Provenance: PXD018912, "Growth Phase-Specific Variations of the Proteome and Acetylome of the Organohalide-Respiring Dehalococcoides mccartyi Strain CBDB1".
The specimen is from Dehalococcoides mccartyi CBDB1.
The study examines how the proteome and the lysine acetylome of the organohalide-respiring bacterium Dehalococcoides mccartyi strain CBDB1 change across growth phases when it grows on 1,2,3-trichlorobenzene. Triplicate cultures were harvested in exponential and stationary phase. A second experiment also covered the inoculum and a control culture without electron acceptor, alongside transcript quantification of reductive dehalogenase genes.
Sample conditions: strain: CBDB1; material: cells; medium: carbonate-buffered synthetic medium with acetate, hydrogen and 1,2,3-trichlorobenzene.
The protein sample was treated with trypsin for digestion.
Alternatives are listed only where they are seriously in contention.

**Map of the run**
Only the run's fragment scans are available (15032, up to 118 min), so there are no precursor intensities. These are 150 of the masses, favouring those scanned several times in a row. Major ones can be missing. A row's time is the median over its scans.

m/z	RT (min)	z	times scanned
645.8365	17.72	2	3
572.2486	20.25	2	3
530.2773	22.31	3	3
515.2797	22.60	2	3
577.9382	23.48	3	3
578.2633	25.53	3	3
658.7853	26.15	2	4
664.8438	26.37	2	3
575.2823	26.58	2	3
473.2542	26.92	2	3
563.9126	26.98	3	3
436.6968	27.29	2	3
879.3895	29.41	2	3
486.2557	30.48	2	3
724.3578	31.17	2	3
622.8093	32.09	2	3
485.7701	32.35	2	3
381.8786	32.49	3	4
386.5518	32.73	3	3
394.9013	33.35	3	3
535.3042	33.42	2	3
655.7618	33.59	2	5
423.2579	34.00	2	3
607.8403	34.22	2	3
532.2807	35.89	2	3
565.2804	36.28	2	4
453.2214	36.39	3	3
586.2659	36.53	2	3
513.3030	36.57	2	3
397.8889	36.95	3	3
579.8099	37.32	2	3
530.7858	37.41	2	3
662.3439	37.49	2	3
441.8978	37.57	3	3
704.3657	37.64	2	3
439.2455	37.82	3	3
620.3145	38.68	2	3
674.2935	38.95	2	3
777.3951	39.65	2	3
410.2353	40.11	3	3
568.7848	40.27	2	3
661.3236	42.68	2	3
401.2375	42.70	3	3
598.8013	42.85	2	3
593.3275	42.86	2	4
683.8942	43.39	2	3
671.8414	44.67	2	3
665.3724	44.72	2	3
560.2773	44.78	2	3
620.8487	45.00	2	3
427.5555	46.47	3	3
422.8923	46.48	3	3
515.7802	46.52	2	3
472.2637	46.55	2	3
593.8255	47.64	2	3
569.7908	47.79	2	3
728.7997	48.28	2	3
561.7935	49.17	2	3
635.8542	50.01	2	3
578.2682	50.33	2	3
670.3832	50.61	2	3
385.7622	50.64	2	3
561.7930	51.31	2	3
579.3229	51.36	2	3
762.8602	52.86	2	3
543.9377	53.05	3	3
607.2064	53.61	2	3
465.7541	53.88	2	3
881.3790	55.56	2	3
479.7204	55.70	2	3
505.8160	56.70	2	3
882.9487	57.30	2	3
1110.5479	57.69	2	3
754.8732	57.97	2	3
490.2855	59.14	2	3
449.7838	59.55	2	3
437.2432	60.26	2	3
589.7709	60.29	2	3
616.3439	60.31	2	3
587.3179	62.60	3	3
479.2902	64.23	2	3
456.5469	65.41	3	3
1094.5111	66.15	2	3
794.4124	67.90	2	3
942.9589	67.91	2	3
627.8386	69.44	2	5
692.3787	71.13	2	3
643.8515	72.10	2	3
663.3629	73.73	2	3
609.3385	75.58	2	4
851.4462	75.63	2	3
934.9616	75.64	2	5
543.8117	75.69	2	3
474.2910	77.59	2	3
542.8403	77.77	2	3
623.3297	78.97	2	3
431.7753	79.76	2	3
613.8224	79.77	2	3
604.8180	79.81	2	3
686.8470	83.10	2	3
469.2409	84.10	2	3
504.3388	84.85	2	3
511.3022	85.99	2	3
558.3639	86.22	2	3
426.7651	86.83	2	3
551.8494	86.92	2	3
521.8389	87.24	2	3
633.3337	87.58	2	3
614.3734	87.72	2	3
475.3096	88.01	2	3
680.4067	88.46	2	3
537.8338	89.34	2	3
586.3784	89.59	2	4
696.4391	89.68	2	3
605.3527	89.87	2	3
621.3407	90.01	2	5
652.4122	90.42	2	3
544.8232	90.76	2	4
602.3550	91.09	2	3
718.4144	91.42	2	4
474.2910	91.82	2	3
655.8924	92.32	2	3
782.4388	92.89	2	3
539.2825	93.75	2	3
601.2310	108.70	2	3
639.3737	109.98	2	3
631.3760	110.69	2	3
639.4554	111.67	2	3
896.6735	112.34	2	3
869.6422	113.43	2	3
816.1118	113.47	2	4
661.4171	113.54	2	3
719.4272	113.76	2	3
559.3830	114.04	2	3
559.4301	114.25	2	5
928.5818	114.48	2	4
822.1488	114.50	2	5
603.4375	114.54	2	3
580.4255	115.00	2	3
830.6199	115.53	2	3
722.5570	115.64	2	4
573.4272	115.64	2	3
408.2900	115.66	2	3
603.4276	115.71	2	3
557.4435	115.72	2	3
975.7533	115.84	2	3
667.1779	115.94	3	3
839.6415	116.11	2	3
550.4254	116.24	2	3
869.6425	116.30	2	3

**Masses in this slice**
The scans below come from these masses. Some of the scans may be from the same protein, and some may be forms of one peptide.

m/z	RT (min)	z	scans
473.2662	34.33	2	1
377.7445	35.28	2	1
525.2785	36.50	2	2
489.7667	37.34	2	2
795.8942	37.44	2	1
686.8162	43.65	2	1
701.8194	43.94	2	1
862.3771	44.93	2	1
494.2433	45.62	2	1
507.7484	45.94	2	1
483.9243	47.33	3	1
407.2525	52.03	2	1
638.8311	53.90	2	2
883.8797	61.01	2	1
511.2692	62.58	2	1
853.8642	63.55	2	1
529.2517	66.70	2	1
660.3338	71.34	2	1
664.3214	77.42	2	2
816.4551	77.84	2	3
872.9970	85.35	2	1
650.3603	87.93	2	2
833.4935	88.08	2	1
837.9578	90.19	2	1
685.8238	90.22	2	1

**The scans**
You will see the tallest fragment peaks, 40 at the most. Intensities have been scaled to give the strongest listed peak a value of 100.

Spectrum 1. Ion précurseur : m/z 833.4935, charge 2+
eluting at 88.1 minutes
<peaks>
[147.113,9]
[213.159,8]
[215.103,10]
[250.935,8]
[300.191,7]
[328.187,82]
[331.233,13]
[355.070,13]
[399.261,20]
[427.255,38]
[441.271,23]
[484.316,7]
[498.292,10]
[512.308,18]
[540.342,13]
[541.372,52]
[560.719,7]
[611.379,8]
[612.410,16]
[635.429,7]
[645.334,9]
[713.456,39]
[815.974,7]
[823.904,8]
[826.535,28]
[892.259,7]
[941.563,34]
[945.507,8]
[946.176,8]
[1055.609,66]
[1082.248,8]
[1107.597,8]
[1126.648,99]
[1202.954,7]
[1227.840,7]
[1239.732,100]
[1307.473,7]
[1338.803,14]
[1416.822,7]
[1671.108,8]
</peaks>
Interpreted peaks: y1 +K at 147.113, y3 +AI at 331.233, y5 +PI at 541.372, y6 +A at 612.410, y7 +T at 713.456, y8 +I at 826.535, y9 +D at 941.563, y10 +N at 1055.609, y11 +A at 1126.648, y12 +L at 1239.732, y13 +V at 1338.803, b2 +VD at 215.103, b3 +L at 328.187, b4 +V at 427.255, b5 +L at 540.342, b6 +A at 611.379, b11-H2O at 1107.597, a3 at 300.191, a4 at 399.261, int(LV) at 213.159, int(DLVL) at 441.271
What it could be:
1) VDLVLANDITAPIAIK 0.99

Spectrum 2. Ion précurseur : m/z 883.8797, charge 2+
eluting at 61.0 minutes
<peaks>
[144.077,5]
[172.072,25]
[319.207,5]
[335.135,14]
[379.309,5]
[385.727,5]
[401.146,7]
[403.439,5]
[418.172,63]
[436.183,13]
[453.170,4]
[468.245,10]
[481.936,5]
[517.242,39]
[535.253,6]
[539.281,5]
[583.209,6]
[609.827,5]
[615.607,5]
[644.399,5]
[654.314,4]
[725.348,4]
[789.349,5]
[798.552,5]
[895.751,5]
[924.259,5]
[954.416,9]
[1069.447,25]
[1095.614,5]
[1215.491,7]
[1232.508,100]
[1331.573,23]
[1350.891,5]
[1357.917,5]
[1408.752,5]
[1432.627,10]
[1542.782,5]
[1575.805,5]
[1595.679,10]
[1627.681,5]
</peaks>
Interpreted peaks: y4 at 468.245, y5 +A at 539.281, y6 +D at 654.314, y7 +A at 725.348, y9 +ND at 954.416, y10 +D at 1069.447, y11 +Y at 1232.508, y12 +V at 1331.573, y13 +T at 1432.627, y14 +Y at 1595.679, b1 +(+43.01)-Q at 172.072, b2 +Y at 335.135, b3 +T at 436.183, b4 +V at 535.253, y11-NH3 at 1215.491, y14-H2O++ at 789.349, b3-H2O at 418.172, b4-H2O at 517.242, a1 at 144.077
What it could be:
1) (+43.01)-QYTVYDNDADASYAK 0.90

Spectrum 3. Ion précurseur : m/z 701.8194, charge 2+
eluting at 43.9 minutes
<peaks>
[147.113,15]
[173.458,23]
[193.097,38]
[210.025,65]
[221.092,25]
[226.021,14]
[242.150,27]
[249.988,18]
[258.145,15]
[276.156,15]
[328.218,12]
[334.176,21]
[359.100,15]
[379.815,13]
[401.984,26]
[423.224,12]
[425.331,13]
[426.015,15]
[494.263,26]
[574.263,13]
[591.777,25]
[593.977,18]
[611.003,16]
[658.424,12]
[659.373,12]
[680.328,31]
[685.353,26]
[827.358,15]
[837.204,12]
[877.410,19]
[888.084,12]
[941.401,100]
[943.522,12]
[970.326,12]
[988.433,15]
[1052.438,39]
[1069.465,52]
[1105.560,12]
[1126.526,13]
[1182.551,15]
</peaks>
Interpreted peaks: y1 +K at 147.113, y2 +E at 276.156, y3 +F at 423.224, y4 +A at 494.263, y6 +GE at 680.328, y7 +M(+15.99) at 827.358, y8 +N at 941.401, y9 +Q at 1069.465, y10 +I at 1182.551, y10++ at 591.777, b2 +GY at 221.092, b3 +I at 334.176, y2-H2O at 258.145, y8-CH4SO at 877.410, y9-NH3 at 1052.438, a2 at 193.097, int(IQ) at 242.150
What it could be:
1) GYIQNM(+15.99)GEAFEK 0.99

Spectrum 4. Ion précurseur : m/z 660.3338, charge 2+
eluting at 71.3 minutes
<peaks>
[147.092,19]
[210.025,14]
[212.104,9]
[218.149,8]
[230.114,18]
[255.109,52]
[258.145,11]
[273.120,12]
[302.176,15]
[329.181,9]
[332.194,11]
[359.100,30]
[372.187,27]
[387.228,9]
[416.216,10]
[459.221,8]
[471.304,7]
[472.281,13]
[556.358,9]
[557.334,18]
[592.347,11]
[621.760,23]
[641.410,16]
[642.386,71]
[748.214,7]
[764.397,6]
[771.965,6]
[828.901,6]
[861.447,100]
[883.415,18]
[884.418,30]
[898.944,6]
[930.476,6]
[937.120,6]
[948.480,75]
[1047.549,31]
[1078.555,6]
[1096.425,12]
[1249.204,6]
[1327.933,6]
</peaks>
Interpreted peaks: y2 +AK at 218.149, y3 +N at 332.194, y5 +FI at 592.347, y7 +GD at 764.397, y8 +P at 861.447, y9 +S at 948.480, y10 +V at 1047.549, b2 +(+43.01)-TQ at 273.120, b3 +V at 372.187, b4 +S at 459.221, y9-H2O at 930.476, b2-H2O at 255.109
What it could be:
1) (+43.01)-TQVSPGDFINAK 0.90

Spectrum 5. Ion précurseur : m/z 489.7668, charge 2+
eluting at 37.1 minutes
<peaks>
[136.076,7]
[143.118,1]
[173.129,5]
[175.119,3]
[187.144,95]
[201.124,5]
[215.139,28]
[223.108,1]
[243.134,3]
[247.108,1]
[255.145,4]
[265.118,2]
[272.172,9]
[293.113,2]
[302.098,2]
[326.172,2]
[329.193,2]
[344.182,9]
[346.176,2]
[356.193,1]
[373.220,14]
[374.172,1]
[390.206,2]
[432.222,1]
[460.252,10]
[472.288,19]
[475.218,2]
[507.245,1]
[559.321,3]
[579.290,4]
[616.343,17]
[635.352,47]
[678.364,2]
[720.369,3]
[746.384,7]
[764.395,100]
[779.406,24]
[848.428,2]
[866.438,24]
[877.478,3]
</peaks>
Interpreted peaks: y1 +R at 175.119, y2 +P at 272.172, y3 +T at 373.220, y4 +V at 472.288, y5 +Y at 635.352, y6 +E at 764.395, y7 +L at 877.478, b2 +TL at 215.139, b3 +E at 344.182, b4 +Y at 507.245, y2-NH3 at 255.145, y3-NH3 at 356.193, y6-H2O at 746.384, b3-H2O at 326.172, a2 at 187.144, int(LE) at 243.134, int(EY-CO) at 265.118, int(EY) at 293.113, Imm-Y at 136.076
What it could be:
1) TLEYVTPR 0.99
Likely interfering peptide: ISYGVGVER/2 at m/z 490.27, with b2 at 201.124, y4 at 460.252, y5 at 559.321, y6 at 616.343, y7 at 779.406, y8 at 866.438

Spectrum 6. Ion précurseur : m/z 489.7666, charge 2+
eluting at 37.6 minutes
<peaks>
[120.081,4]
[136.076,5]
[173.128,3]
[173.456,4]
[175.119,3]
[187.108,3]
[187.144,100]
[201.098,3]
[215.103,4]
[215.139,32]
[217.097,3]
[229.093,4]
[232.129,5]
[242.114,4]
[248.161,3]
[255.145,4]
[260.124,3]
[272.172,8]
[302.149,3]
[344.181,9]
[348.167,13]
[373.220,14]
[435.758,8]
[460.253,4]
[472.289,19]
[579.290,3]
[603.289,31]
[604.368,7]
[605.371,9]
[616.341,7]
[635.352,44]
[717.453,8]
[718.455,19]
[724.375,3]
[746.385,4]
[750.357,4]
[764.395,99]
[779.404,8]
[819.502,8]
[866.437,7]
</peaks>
Same precursor as scan 5. Shared peaks include that scan's b2, b3, y1, y2, y3, y4, y5 and y6.
Interpreted peaks: y1 +R at 175.119, y2 +P at 272.172, y3 +T at 373.220, y4 +V at 472.289, y5 +Y at 635.352, y6 +E at 764.395, b2 +TL at 215.139, b3 +E at 344.181, y2-NH3 at 255.145, y6-H2O at 746.385, a2 at 187.144, Imm-Y at 136.076
What it could be:
1) TLEYVTPR 0.99

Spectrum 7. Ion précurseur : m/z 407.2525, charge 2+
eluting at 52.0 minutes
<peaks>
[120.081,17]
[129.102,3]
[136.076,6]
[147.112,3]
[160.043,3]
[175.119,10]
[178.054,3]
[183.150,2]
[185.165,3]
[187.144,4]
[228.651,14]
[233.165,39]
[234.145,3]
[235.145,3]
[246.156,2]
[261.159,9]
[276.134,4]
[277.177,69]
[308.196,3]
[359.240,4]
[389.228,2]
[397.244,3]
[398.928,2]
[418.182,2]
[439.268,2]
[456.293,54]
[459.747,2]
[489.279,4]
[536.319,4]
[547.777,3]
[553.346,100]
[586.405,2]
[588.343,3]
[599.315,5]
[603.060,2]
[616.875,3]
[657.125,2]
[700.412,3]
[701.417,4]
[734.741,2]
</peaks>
Interpreted peaks: y1 +R at 175.119, y2 +A at 246.156, y3 +L at 359.240, y4 +P at 456.293, y4++ at 228.651, y5 +P at 553.346, y5++ at 277.177, y6 +F at 700.412, b2 +IF at 261.159, y4-NH3 at 439.268, y5-NH3 at 536.319, a2 at 233.165, int(PPL) at 308.196, Imm-F at 120.081
What it could be:
1) IFPPLAR 0.95

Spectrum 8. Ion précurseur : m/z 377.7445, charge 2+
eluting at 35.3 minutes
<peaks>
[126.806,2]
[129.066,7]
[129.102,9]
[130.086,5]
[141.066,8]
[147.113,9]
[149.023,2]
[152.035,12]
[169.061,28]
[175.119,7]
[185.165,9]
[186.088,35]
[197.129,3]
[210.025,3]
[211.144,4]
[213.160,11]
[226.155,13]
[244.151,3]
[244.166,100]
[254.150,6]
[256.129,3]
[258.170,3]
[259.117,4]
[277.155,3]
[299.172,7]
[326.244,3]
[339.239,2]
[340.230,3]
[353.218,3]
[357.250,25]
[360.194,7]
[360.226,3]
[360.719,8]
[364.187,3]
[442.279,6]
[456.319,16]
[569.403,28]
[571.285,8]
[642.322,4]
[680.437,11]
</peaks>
Interpreted peaks: y1 +K at 147.113, y2 +P at 244.166, y3 +L at 357.250, y4 +V at 456.319, y5 +L at 569.403, b2 +GQ at 186.088, b3 +L at 299.172, y1-H2O at 129.102, y1-NH3 at 130.086, y2-H2O at 226.155, y3-H2O at 339.239, y6-NH3 at 680.437, b2-NH3 at 169.061, int(LV-CO) at 185.165, int(LP) at 211.144, int(LV) at 213.160, int(LVL) at 326.244
What it could be:
1) GQLVLPK 0.99

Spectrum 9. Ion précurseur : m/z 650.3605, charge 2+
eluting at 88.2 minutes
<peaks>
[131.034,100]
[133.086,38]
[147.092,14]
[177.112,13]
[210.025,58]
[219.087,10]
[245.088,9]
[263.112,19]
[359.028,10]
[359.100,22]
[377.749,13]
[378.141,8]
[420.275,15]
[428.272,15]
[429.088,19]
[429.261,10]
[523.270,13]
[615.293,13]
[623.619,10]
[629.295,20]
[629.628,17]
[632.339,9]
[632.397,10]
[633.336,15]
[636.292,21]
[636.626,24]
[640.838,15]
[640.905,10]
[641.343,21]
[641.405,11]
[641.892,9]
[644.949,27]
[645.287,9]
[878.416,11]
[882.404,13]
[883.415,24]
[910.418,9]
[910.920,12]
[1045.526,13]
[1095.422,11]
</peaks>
Interpreted peaks: none made
What it could be: no peptide assigned

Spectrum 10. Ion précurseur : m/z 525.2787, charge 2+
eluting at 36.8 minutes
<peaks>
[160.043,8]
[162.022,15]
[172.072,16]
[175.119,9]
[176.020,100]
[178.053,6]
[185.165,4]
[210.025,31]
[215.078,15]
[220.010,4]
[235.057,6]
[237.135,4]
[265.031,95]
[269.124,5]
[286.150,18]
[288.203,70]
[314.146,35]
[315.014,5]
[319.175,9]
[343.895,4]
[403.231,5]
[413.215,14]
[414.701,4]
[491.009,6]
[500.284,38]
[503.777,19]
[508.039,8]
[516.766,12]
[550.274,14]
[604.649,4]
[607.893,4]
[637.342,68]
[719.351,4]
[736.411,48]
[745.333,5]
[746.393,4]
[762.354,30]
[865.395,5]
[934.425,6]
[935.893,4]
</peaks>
Interpreted peaks: y1 +R at 175.119, y2 +L at 288.203, y3 +D at 403.231, y4 +P at 500.284, y5 +H at 637.342, y5++ at 319.175, y6 +V at 736.411, b2 +(+43.01)-GN at 215.078, b3 +V at 314.146, b4 +V at 413.215, b5 +H at 550.274, b7 +PD at 762.354, b7-NH3 at 745.333, a3 at 286.150, precursor-NH3++ at 516.766, int(VH) at 237.135
What it could be:
1) (+43.01)-GNVVHPDLR 0.85

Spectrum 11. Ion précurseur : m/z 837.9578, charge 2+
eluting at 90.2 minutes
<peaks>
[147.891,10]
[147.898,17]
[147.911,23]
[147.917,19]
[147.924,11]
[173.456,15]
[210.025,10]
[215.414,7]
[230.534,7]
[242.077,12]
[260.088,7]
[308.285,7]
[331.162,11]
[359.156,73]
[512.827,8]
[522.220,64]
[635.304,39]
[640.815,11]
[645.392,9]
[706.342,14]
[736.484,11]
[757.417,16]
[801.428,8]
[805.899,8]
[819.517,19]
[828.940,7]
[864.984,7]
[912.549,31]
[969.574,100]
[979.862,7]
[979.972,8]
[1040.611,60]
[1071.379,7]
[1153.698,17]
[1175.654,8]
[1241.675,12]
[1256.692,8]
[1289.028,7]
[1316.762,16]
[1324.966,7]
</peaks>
Interpreted peaks: y7 at 645.392, y10 +PAV at 912.549, y11 +G at 969.574, y12 +A at 1040.611, y13 +L at 1153.698, y14 +Y at 1316.762, b2 +(+43.01)-SE at 260.088, b3 +V at 359.156, b4 +Y at 522.220, b5 +L at 635.304, b6 +A at 706.342, b2-H2O at 242.077, a3 at 331.162
What it could be:
1) (+43.01)-SEVYLAGPAVAAATAIK 0.40

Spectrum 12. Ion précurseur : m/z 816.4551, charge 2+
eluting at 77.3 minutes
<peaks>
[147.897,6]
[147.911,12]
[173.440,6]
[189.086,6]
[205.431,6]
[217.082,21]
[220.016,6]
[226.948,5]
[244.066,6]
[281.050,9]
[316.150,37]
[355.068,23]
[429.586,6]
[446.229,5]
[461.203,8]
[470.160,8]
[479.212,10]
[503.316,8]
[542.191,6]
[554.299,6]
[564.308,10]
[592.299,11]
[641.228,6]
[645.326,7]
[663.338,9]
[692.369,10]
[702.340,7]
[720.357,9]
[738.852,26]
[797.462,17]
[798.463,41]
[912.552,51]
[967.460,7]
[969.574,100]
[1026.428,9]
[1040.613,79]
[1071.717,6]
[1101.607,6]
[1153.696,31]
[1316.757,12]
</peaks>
Interpreted peaks: y5 at 503.316, y10 at 912.552, y11 +G at 969.574, y12 +A at 1040.613, y13 +L at 1153.696, y14 +Y at 1316.757, b2 +SE at 217.082, b3 +V at 316.150, b4 +Y at 479.212, b5 +L at 592.299, b6 +A at 663.338, b7 +G at 720.357, b4-H2O at 461.203, b6-H2O at 645.326, b7-H2O at 702.340, a2 at 189.086, a5 at 564.308
What it could be:
1) SEVYLAGPAVAAATAIK 0.90

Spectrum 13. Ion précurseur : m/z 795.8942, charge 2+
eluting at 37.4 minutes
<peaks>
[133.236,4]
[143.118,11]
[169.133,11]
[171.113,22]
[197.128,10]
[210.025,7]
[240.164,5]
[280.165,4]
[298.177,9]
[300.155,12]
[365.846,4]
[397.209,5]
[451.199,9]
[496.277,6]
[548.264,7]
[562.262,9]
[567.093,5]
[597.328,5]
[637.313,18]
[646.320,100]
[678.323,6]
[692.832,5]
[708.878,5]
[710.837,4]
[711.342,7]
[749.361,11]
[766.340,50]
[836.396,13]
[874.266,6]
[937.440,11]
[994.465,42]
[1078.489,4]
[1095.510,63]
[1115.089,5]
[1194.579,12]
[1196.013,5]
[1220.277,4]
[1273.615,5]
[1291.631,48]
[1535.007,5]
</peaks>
Interpreted peaks: y4 at 451.199, y6 +NL at 678.323, y7 +A at 749.361, y8 +S at 836.396, y9 +T at 937.440, y10 +G at 994.465, y11 +T at 1095.510, y11++ at 548.264, y12 +V at 1194.579, y13 +P at 1291.631, y13++ at 646.320, y14++ +E at 710.837, b2 +VA at 171.113, b3 +E at 300.155, b4 +P at 397.209, b5 +V at 496.277, b6 +T at 597.328, y11-NH3 at 1078.489, y13-H2O at 1273.615, y13-H2O++ at 637.313, a2 at 143.118, int(PV-CO) at 169.133, int(PV) at 197.128, int(PVT-H2O) at 280.165, int(PVT) at 298.177, y14++ M+1 at 711.342
What it could be:
1) VAEPVTGTSANLSGC(+57.02)K 0.99

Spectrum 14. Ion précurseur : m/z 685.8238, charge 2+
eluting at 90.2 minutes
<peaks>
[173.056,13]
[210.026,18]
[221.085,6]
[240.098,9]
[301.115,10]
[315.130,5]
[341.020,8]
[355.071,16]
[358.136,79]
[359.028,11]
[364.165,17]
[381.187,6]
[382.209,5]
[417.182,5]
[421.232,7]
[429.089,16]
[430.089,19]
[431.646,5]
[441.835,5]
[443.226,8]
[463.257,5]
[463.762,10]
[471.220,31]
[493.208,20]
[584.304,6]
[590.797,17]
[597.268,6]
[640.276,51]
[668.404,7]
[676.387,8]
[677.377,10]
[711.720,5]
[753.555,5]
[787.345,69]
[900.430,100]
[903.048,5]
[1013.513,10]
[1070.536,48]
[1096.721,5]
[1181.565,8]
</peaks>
Interpreted peaks: y3 +C(+57.02)GK at 364.165, y4 +E at 493.208, y5 +F at 640.276, y6 +F at 787.345, y7 +L at 900.430, y8 +I at 1013.513, y9 +G at 1070.536, b1 +(+43.01)-E at 173.056, b2 +Q at 301.115, b3 +G at 358.136, b4 +I at 471.220, b5 +L at 584.304, y10-NH3 at 1181.565, y10-H2O++ at 590.797, a4 at 443.226
What it could be:
1) (+43.01)-EQGILFFEC(+57.02)GK 0.90

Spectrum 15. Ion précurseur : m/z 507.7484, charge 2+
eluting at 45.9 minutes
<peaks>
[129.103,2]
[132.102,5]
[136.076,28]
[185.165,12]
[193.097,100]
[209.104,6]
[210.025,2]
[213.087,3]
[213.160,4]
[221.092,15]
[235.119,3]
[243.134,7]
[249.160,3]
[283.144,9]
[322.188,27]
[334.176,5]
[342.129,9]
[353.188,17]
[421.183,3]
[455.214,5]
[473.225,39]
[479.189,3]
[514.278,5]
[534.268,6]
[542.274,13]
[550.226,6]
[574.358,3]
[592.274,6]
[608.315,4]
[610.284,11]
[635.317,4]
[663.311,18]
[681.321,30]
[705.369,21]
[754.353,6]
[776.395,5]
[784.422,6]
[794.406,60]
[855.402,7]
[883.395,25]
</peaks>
Interpreted peaks: y1 +I at 132.102, y4 +PDE at 473.225, y5 +H at 610.284, y6 +A at 681.321, y7 +I at 794.406, b2 +GY at 221.092, b3 +I at 334.176, b5 +AH at 542.274, b7 +PD at 754.353, b8 +E at 883.395, y2-H2O at 243.134, y4-H2O at 455.214, y5-H2O at 592.274, y6-H2O at 663.311, y7-H2O at 776.395, a2 at 193.097, a5 at 514.278, a8 at 855.402, int(AH) at 209.104, int(PD) at 213.087, int(HP) at 235.119, int(IAH) at 322.188, int(PDE) at 342.129, int(AHPD) at 421.183, int(HPDE) at 479.189, Imm-Y at 136.076
What it could be:
1) GYIAHPDEI 0.99

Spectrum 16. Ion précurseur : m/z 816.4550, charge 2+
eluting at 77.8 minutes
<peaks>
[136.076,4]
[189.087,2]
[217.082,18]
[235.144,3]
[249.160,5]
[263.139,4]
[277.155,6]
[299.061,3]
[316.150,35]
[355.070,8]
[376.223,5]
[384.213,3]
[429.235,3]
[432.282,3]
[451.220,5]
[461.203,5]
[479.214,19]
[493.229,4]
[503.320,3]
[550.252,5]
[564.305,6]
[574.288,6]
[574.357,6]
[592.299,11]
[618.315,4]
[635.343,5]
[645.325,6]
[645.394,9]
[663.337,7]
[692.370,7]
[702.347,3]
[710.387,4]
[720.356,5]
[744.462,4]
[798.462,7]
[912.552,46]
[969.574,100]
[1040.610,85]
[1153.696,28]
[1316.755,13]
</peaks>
The same precursor as scan 12. The peaks in common include scan 12's b6, b7, y5, y10, y11, y12, y13 and y14.
Interpreted peaks: y4 at 432.282, y5 +A at 503.320, y6 +A at 574.357, y7 +A at 645.394, y8 +V at 744.462, y10 +PA at 912.552, y11 +G at 969.574, y12 +A at 1040.610, y13 +L at 1153.696, y14 +Y at 1316.755, b2 +SE at 217.082, b3 +V at 316.150, b4 +Y at 479.214, b5 +L at 592.299, b6 +A at 663.337, b7 +G at 720.356, b4-H2O at 461.203, b5-H2O at 574.288, b6-H2O at 645.325, b7-H2O at 702.347, a2 at 189.087, a4 at 451.220, a5 at 564.305, a6 at 635.343, int(VY-CO) at 235.144, int(YL-CO) at 249.160, int(VY) at 263.139, int(YL) at 277.155, int(VYL) at 376.223, Imm-Y at 136.076
What it could be:
1) SEVYLAGPAVAAATAIK 0.99

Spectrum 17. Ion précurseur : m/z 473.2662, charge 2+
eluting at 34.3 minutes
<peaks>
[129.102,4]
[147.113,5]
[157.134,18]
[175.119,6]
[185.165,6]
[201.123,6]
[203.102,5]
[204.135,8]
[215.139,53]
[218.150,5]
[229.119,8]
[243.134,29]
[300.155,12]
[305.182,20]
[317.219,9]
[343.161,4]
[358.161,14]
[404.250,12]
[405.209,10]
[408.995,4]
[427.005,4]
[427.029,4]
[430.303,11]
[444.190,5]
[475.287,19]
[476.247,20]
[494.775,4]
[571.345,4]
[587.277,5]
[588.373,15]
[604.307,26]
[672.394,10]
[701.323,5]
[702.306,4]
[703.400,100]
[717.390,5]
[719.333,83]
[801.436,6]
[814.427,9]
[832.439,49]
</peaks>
Interpreted peaks: y1 +K at 147.113, y2 +A at 218.150, y3 +S at 305.182, y4 +V at 404.250, y5 +A at 475.287, y6 +L at 588.373, y7 +D at 703.400, y8 +E at 832.439, b2 +LE at 243.134, b3 +D at 358.161, y1-H2O at 129.102, y2-NH3 at 201.123, y6-NH3 at 571.345, y8-H2O at 814.427, a2 at 215.139, int(DL) at 229.119, int(DLA) at 300.155
What it could be:
1) LEDLAVSAK 0.99

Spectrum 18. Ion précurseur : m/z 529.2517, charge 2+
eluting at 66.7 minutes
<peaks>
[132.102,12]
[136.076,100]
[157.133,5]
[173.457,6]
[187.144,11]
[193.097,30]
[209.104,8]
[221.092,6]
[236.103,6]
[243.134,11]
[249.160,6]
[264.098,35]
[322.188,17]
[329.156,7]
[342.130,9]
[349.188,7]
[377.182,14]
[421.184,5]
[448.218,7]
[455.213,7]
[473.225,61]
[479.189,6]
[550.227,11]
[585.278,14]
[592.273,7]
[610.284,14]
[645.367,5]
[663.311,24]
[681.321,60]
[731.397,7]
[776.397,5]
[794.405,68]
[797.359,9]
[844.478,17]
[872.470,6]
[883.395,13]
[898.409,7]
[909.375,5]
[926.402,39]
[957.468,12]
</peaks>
Against scan 15, the neutral mass is about 43.01 Da heavier. Recurring here: scan 15's y1, y4, y5, y6 and y7. Shifted by that mass: scan 15's b2 to 264.098, b3 to 377.182, b5 to 585.278, b7 to 797.359, b8 to 926.402.
Interpreted peaks: y1 +I at 132.102, y4 +PDE at 473.225, y5 +H at 610.284, y6 +A at 681.321, y7 +I at 794.405, y8 +Y at 957.468, b2 +(+43.01)-GY at 264.098, b3 +I at 377.182, b4 +A at 448.218, b5 +H at 585.278, b7 +PD at 797.359, b8 +E at 926.402, y2-H2O at 243.134, y4-H2O at 455.213, y5-H2O at 592.273, y6-H2O at 663.311, y7-H2O at 776.397, a2 at 236.103, a3 at 349.188, a8 at 898.409, int(AH) at 209.104, int(IAH) at 322.188, int(PDE) at 342.130, int(AHPD) at 421.184, int(HPDE) at 479.189, Imm-Y at 136.076
What it could be:
1) (+43.01)-GYIAHPDEI 0.90

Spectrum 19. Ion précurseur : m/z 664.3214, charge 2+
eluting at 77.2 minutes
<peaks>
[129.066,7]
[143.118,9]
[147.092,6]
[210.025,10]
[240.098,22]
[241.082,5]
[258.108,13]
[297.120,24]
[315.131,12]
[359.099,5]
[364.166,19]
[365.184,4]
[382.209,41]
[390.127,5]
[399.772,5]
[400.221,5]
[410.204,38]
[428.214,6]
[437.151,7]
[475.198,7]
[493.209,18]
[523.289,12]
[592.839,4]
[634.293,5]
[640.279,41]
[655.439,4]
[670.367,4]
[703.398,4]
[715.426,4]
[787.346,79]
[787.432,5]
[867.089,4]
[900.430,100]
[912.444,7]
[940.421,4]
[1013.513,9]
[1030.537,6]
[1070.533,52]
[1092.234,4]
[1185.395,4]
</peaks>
Against scan 14, the neutral mass is about 43.00 Da lighter. Recurring here: scan 14's y3, y4, y5, y6, y7, y8 and y9. Moved by the same mass: scan 14's b2 to 258.108, b3 to 315.131, b4 to 428.214.
Interpreted peaks: y3 +C(+57.02)GK at 364.166, y4 +E at 493.209, y5 +F at 640.279, y6 +F at 787.346, y7 +L at 900.430, y8 +I at 1013.513, y9 +G at 1070.533, b2 +EQ at 258.108, b3 +G at 315.131, b4 +I at 428.214, y4-H2O at 475.198, b2-H2O at 240.098, b2-NH3 at 241.082, b3-H2O at 297.120, b4-H2O at 410.204, b5-H2O at 523.289, a4 at 400.221, int(FEC(+57.02)) at 437.151
What it could be:
1) EQGILFFEC(+57.02)GK 0.99

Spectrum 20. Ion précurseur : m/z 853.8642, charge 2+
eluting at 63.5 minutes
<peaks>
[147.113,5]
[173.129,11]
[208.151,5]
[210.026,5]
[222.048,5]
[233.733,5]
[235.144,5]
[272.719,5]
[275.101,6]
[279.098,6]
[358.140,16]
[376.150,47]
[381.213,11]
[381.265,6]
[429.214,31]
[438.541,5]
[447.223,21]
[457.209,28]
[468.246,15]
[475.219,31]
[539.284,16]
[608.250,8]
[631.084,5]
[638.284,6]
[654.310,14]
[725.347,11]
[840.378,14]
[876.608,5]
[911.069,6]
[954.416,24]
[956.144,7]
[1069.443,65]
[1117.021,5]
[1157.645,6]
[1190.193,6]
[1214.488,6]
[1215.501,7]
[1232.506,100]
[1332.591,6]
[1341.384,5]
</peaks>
Relative to scan 2, the neutral mass is about 60.03 Da lighter. The peaks in common include that scan's y4, y5, y6, y7, y9, y10 and y11. Moved by the same mass: that scan's b2 to 275.101, b3 to 376.150, b4 to 475.219.
Interpreted peaks: y1 +K at 147.113, y3 +YA at 381.213, y4 +S at 468.246, y5 +A at 539.284, y6 +D at 654.310, y7 +A at 725.347, y8 +D at 840.378, y9 +N at 954.416, y10 +D at 1069.443, y11 +Y at 1232.506, b2 +(-17.03)-QY at 275.101, b3 +T at 376.150, b4 +V at 475.219, b5 +Y at 638.284, y11-H2O at 1214.488, y11-NH3++ at 608.250, b3-H2O at 358.140, b4-H2O at 457.209, a4 at 447.223, int(YD) at 279.098, y11-H2O M+1 at 1215.501
What it could be:
1) (-17.03)-QYTVYDNDADASYAK 0.99

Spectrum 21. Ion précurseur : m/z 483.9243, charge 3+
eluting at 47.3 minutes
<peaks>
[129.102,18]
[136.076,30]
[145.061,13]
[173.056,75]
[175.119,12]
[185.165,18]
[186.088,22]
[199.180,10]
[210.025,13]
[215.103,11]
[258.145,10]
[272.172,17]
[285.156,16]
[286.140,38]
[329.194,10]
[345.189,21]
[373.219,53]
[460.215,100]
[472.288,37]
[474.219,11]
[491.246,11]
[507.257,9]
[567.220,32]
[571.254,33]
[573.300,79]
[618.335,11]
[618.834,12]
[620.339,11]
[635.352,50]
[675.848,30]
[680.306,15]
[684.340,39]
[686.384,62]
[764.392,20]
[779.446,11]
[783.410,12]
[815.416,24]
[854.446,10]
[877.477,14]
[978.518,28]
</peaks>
Compared with scan 5, the neutral mass is about 471.23 Da heavier. The peaks in common include that scan's y1, y2, y3, y4, y5, y6 and y7. Shifted by that mass: scan 5's b3 to 815.416 (b7 here).
Interpreted peaks: y1 +R at 175.119, y2 +P at 272.172, y3 +T at 373.219, y4 +V at 472.288, y5 +Y at 635.352, y6 +E at 764.392, y7 +L at 877.477, y8 +T at 978.518, y10++ +EK at 618.335, y11++ +D at 675.848, b2 +VD at 215.103, b7 at 815.416, int(DEKT) at 474.219, Imm-Y at 136.076, y10++ M+1 at 618.834
What it could be:
1) VDEKTLEYVTPR 0.99

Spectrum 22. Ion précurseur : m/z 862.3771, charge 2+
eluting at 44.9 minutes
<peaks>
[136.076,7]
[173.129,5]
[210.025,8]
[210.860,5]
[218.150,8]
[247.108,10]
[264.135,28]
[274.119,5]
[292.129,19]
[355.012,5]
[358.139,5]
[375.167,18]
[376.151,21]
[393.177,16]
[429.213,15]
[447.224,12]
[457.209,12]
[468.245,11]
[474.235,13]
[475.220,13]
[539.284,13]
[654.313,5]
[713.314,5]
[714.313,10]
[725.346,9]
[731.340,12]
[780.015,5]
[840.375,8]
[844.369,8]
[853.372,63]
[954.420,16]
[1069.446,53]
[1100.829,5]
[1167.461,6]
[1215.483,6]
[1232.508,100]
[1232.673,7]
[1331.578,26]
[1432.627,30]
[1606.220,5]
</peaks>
Relative to scan 20, this peptide measures about 17.03 Da heavier. Shared peaks include scan 20's y4, y5, y6, y7, y8, y9, y10 and y11. Moved by the same mass: that scan's b2 to 292.129, b3 to 393.177.
Interpreted peaks: y2 +AK at 218.150, y4 +SY at 468.245, y5 +A at 539.284, y6 +D at 654.313, y7 +A at 725.346, y8 +D at 840.375, y9 +N at 954.420, y10 +D at 1069.446, y11 +Y at 1232.508, y12 +V at 1331.578, y13 +T at 1432.627, b2 +QY at 292.129, b3 +T at 393.177, y11-NH3 at 1215.483, b2-H2O at 274.119, b3-H2O at 375.167, b3-NH3 at 376.151, b4-H2O at 474.235, b4-NH3 at 475.220, b10-H2O at 1167.461, a2 at 264.135, precursor-H2O++ at 853.372, Imm-Y at 136.076
What it could be:
1) QYTVYDNDADASYAK 0.99

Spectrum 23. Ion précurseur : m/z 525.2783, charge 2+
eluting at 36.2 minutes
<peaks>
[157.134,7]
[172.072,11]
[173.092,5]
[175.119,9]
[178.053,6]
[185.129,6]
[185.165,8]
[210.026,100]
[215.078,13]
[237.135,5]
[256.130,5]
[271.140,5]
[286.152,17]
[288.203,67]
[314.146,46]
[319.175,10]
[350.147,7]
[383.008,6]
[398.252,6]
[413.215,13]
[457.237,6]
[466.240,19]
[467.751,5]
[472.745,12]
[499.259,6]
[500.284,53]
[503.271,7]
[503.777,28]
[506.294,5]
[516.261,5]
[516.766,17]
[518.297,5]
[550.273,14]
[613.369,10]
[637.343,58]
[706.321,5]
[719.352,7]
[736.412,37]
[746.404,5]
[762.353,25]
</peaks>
Same precursor as scan 10. The peaks in common include scan 10's b5, b7, y1, y2, y4, y5, y5++ and y6.
Interpreted peaks: y1 +R at 175.119, y2 +L at 288.203, y4 +PD at 500.284, y5 +H at 637.343, y5++ at 319.175, y6 +V at 736.412, b2 +(+43.01)-GN at 215.078, b3 +V at 314.146, b4 +V at 413.215, b5 +H at 550.273, b7 +PD at 762.353, a3 at 286.152, precursor-NH3++ at 516.766, int(VH) at 237.135, int(HPD) at 350.147
What it could be:
1) (+43.01)-GNVVHPDLR 0.85

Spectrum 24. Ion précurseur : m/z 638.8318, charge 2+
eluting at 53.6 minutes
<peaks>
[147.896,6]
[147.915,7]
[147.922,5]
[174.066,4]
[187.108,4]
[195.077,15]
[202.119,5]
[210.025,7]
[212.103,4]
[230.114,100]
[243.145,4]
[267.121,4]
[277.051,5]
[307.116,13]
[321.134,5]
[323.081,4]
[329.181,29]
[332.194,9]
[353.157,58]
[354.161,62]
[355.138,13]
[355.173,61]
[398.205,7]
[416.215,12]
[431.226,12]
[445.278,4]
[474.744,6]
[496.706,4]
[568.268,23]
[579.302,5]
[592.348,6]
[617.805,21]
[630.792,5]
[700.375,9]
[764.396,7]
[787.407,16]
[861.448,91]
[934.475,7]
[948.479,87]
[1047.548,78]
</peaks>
Against scan 4, this peptide measures about 43.00 Da lighter. Recurring here: scan 4's y3, y5, y7, y8, y9 and y10. Shifted by that mass: that scan's b2 to 230.114, b3 to 329.181, b4 to 416.215.
Interpreted peaks: y3 +NAK at 332.194, y4 +I at 445.278, y5 +F at 592.348, y7 +GD at 764.396, y8 +P at 861.448, y8++ at 431.226, y9 +S at 948.479, y9++ at 474.744, y10 +V at 1047.548, b2 +TQ at 230.114, b3 +V at 329.181, b4 +S at 416.215, y11-H2O++ at 579.302, b2-H2O at 212.103, b4-H2O at 398.205, a2 at 202.119, int(VS) at 187.108
What it could be:
1) TQVSPGDFINAK 0.99

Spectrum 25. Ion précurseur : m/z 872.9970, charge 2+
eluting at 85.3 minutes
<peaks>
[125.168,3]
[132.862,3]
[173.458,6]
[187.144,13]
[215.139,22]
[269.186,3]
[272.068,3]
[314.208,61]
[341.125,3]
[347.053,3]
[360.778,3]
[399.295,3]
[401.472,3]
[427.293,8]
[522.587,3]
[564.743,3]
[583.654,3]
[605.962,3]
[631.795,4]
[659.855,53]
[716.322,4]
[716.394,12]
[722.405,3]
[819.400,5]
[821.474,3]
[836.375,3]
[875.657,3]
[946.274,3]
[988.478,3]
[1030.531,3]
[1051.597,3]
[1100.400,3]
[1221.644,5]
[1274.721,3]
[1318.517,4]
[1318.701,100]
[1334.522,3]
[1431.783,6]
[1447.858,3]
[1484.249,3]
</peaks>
Interpreted peaks: y6 at 722.405, y7 +V at 821.474, y11 at 1221.644, y12 +P at 1318.701, y12++ at 659.855, y13 +I at 1431.783, y13++ at 716.394, b2 +TI at 215.139, b3 +V at 314.208, b4 +I at 427.293, a2 at 187.144, a4 at 399.295
What it could be:
1) TIVIPGSQQVYLDALK 0.90

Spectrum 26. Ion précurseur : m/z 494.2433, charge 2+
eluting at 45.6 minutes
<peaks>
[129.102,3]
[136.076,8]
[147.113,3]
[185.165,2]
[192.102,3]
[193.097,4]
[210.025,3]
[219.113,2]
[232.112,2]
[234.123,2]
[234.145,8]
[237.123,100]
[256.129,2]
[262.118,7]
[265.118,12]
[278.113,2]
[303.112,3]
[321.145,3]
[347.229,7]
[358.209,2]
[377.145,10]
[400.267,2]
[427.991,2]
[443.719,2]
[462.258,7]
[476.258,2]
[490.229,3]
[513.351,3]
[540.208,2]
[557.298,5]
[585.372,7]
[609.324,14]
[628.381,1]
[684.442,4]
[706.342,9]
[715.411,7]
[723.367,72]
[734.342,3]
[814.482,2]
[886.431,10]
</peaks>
Interpreted peaks: y1 +K at 147.113, y2 +S at 234.145, y3 +I at 347.229, y4 +D at 462.258, y5 +F at 609.324, y6 +N at 723.367, y7 +Y at 886.431, y7++ at 443.719, b2 +TY at 265.118, y1-H2O at 129.102, y6-NH3 at 706.342, a2 at 237.123, int(NF-CO) at 234.123, int(NF) at 262.118, int(YN) at 278.113, int(NFD) at 377.145, int(NFDI) at 490.229, int(YNFD) at 540.208, Imm-Y at 136.076
What it could be:
1) TYNFDISK 0.99

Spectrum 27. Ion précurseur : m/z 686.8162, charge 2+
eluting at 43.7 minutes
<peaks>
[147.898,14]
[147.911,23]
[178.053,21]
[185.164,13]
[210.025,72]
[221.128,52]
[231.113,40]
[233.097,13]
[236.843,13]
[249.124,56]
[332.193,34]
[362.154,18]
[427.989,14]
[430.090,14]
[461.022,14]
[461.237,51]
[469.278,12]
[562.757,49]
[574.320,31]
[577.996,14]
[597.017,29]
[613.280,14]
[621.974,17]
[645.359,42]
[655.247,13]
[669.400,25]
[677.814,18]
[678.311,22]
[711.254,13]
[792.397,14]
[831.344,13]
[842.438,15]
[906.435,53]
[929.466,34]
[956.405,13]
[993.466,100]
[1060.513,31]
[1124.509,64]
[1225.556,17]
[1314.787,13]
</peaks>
Interpreted peaks: y4 at 332.193, y5 +E at 461.237, y6 +I at 574.320, y7 +A at 645.359, y8 +M(+15.99) at 792.397, y9 +N at 906.435, y10 +S at 993.466, y11 +M at 1124.509, y11++ at 562.757, y12 +T at 1225.556, y12++ at 613.280, b2 +FT at 249.124, y9-CH4SO at 842.438, y10-CH4SO at 929.466, y11-CH4SO at 1060.513, b2-H2O at 231.113, b3-H2O at 362.154, b6-NH3 at 711.254, a2 at 221.128, precursor-H2O++ at 677.814, int(TM) at 233.097, precursor-H2O++ M+1 at 678.311
What it could be:
1) FTMSNM(+15.99)AIEAGGK 0.99

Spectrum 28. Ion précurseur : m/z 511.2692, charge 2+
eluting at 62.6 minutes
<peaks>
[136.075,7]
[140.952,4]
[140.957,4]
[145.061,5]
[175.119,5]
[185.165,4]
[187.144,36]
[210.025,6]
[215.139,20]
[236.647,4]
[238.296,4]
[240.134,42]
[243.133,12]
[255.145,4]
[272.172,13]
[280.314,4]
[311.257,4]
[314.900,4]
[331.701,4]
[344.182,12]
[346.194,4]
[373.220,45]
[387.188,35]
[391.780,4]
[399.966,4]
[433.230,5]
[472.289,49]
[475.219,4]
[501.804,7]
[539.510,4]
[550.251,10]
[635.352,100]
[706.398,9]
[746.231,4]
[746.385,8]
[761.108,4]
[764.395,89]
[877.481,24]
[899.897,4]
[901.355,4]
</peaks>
Against scan 5, the neutral mass is about 43.00 Da heavier. Recurring here: scan 5's y1, y2, y3, y4, y5, y6 and y7. Shifted by that mass: scan 5's b3 to 387.188, b4 to 550.251.
Interpreted peaks: y1 +R at 175.119, y2 +P at 272.172, y3 +T at 373.220, y4 +V at 472.289, y4++ at 236.647, y5 +Y at 635.352, y6 +E at 764.395, y7 +L at 877.481, b1 +(+43.01)-T at 145.061, b3 +LE at 387.188, b4 +Y at 550.251, y2-NH3 at 255.145, y6-H2O at 746.385, b2-H2O at 240.134, int(LE-CO) at 215.139, int(LE) at 243.133, Imm-Y at 136.075
What it could be:
1) (+43.01)-TLEYVTPR 0.90

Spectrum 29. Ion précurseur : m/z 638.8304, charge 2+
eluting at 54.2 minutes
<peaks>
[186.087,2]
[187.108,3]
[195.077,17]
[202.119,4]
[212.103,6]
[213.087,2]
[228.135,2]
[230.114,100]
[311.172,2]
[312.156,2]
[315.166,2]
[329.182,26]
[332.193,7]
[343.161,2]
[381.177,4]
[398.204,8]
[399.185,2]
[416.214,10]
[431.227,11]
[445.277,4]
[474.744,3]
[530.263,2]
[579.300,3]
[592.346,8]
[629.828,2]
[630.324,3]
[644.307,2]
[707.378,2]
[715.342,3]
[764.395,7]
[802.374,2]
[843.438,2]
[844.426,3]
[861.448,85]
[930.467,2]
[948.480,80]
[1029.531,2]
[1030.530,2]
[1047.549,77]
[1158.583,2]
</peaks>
Same precursor as scan 24. The peaks in common include that scan's y4, y5, y7, y8, y8++, y9, y9++ and y10.
Interpreted peaks: y3 +NAK at 332.193, y4 +I at 445.277, y5 +F at 592.346, y6 +D at 707.378, y7 +G at 764.395, y8 +P at 861.448, y8++ at 431.227, y9 +S at 948.480, y9++ at 474.744, y10 +V at 1047.549, b2 +TQ at 230.114, b3 +V at 329.182, b4 +S at 416.214, y3-NH3 at 315.166, y8-H2O at 843.438, y8-NH3 at 844.426, y9-H2O at 930.467, y10-H2O at 1029.531, y10-NH3 at 1030.530, y11-NH3 at 1158.583, y11-H2O++ at 579.300, b2-H2O at 212.103, b2-NH3 at 213.087, b3-H2O at 311.172, b3-NH3 at 312.156, b4-H2O at 398.204, b4-NH3 at 399.185, a2 at 202.119, precursor-H2O++ at 629.828, precursor-NH3++ at 630.324, int(NA) at 186.087, int(VS) at 187.108, int(QV) at 228.135, int(PGDFI) at 530.263, int(PGDFIN) at 644.307
What it could be:
1) TQVSPGDFINAK 0.99

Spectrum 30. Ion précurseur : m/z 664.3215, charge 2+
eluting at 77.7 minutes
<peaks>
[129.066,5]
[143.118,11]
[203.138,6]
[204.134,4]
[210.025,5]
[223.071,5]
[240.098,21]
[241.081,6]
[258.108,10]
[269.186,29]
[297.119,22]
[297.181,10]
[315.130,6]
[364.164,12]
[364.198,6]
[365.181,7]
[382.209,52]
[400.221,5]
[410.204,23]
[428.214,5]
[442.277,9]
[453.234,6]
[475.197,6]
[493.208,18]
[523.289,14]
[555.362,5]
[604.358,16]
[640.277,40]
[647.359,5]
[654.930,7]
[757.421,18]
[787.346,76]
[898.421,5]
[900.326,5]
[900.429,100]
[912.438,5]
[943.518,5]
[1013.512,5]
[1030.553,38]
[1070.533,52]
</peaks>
Same precursor as scan 19. Shared peaks include scan 19's b4, y3, y4, y5, y6, y7, y8 and y9.
Interpreted peaks: y2 +GK at 204.134, y3 +C(+57.02) at 364.164, y4 +E at 493.208, y5 +F at 640.277, y6 +F at 787.346, y7 +L at 900.429, y8 +I at 1013.512, y9 +G at 1070.533, b2 +EQ at 258.108, b3 +G at 315.130, b4 +I at 428.214, y4-H2O at 475.197, b2-H2O at 240.098, b2-NH3 at 241.081, b3-H2O at 297.119, b4-H2O at 410.204, b5-H2O at 523.289, a4 at 400.221
What it could be:
1) EQGILFFEC(+57.02)GK 0.99

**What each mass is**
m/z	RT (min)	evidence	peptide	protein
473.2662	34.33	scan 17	LEDLAVSAK	leuC
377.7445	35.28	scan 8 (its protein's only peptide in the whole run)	GQLVLPK	SpoVT-AbrB domain-containing protein (A0A916NVU2) (rests on one peptide)
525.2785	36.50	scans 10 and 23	(+43.01)-GNVVHPDLR	leuC
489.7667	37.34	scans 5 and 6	TLEYVTPR	leuC
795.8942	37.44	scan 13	VAEPVTGTSANLSGC(+57.02)K	cbdbA816
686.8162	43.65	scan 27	FTMSNM(+15.99)AIEAGGK	leuC
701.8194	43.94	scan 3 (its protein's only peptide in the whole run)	GYIQNM(+15.99)GEAFEK	PHP domain N-terminal region family protein (A0A916KNQ5) (rests on one peptide)
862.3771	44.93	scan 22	QYTVYDNDADASYAK	leuC
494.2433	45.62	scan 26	TYNFDISK	leuC
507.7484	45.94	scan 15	GYIAHPDEI	leuC
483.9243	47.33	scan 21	VDEKTLEYVTPR	leuC
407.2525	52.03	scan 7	IFPPLAR	cbdbA816
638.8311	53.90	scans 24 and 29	TQVSPGDFINAK	leuC
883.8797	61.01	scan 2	(+43.01)-QYTVYDNDADASYAK	leuC
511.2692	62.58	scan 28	(+43.01)-TLEYVTPR	leuC
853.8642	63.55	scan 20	(-17.03)-QYTVYDNDADASYAK	leuC
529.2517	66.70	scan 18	(+43.01)-GYIAHPDEI	leuC
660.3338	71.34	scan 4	(+43.01)-TQVSPGDFINAK	leuC
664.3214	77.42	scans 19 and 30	EQGILFFEC(+57.02)GK	leuC
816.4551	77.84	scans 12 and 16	SEVYLAGPAVAAATAIK	leuC
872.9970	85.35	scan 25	TIVIPGSQQVYLDALK	leuC
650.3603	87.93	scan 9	unknown	-
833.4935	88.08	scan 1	VDLVLANDITAPIAIK	leuC
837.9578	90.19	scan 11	(+43.01)-SEVYLAGPAVAAATAIK (only a guess)	leuC, if the peptide is right
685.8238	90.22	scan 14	(+43.01)-EQGILFFEC(+57.02)GK	leuC

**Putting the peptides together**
- Scans 1, 2, 4, 5, 6, 10, 12, 14, 15, 16, 17, 18, 19, 20, 21, 22, 23, 24, 25, 26, 27, 28, 29 and 30: 13 peptides of 3-isopropylmalate dehydratase large subunit (leuC, A0A916KMC5). These scans cover residues 15-42, 86-96, 209-221, 227-238, 242-264, 302-310, 314-338 and 391-416 of its 416 residues. Scan 11 may belong here too.
- Scans 7 and 13: 2 peptides of L-threonylcarbamoyladenylate synthase (cbdbA816, A0A916NUX6). These scans cover residues 78-84 and 133-148 of its 213 residues.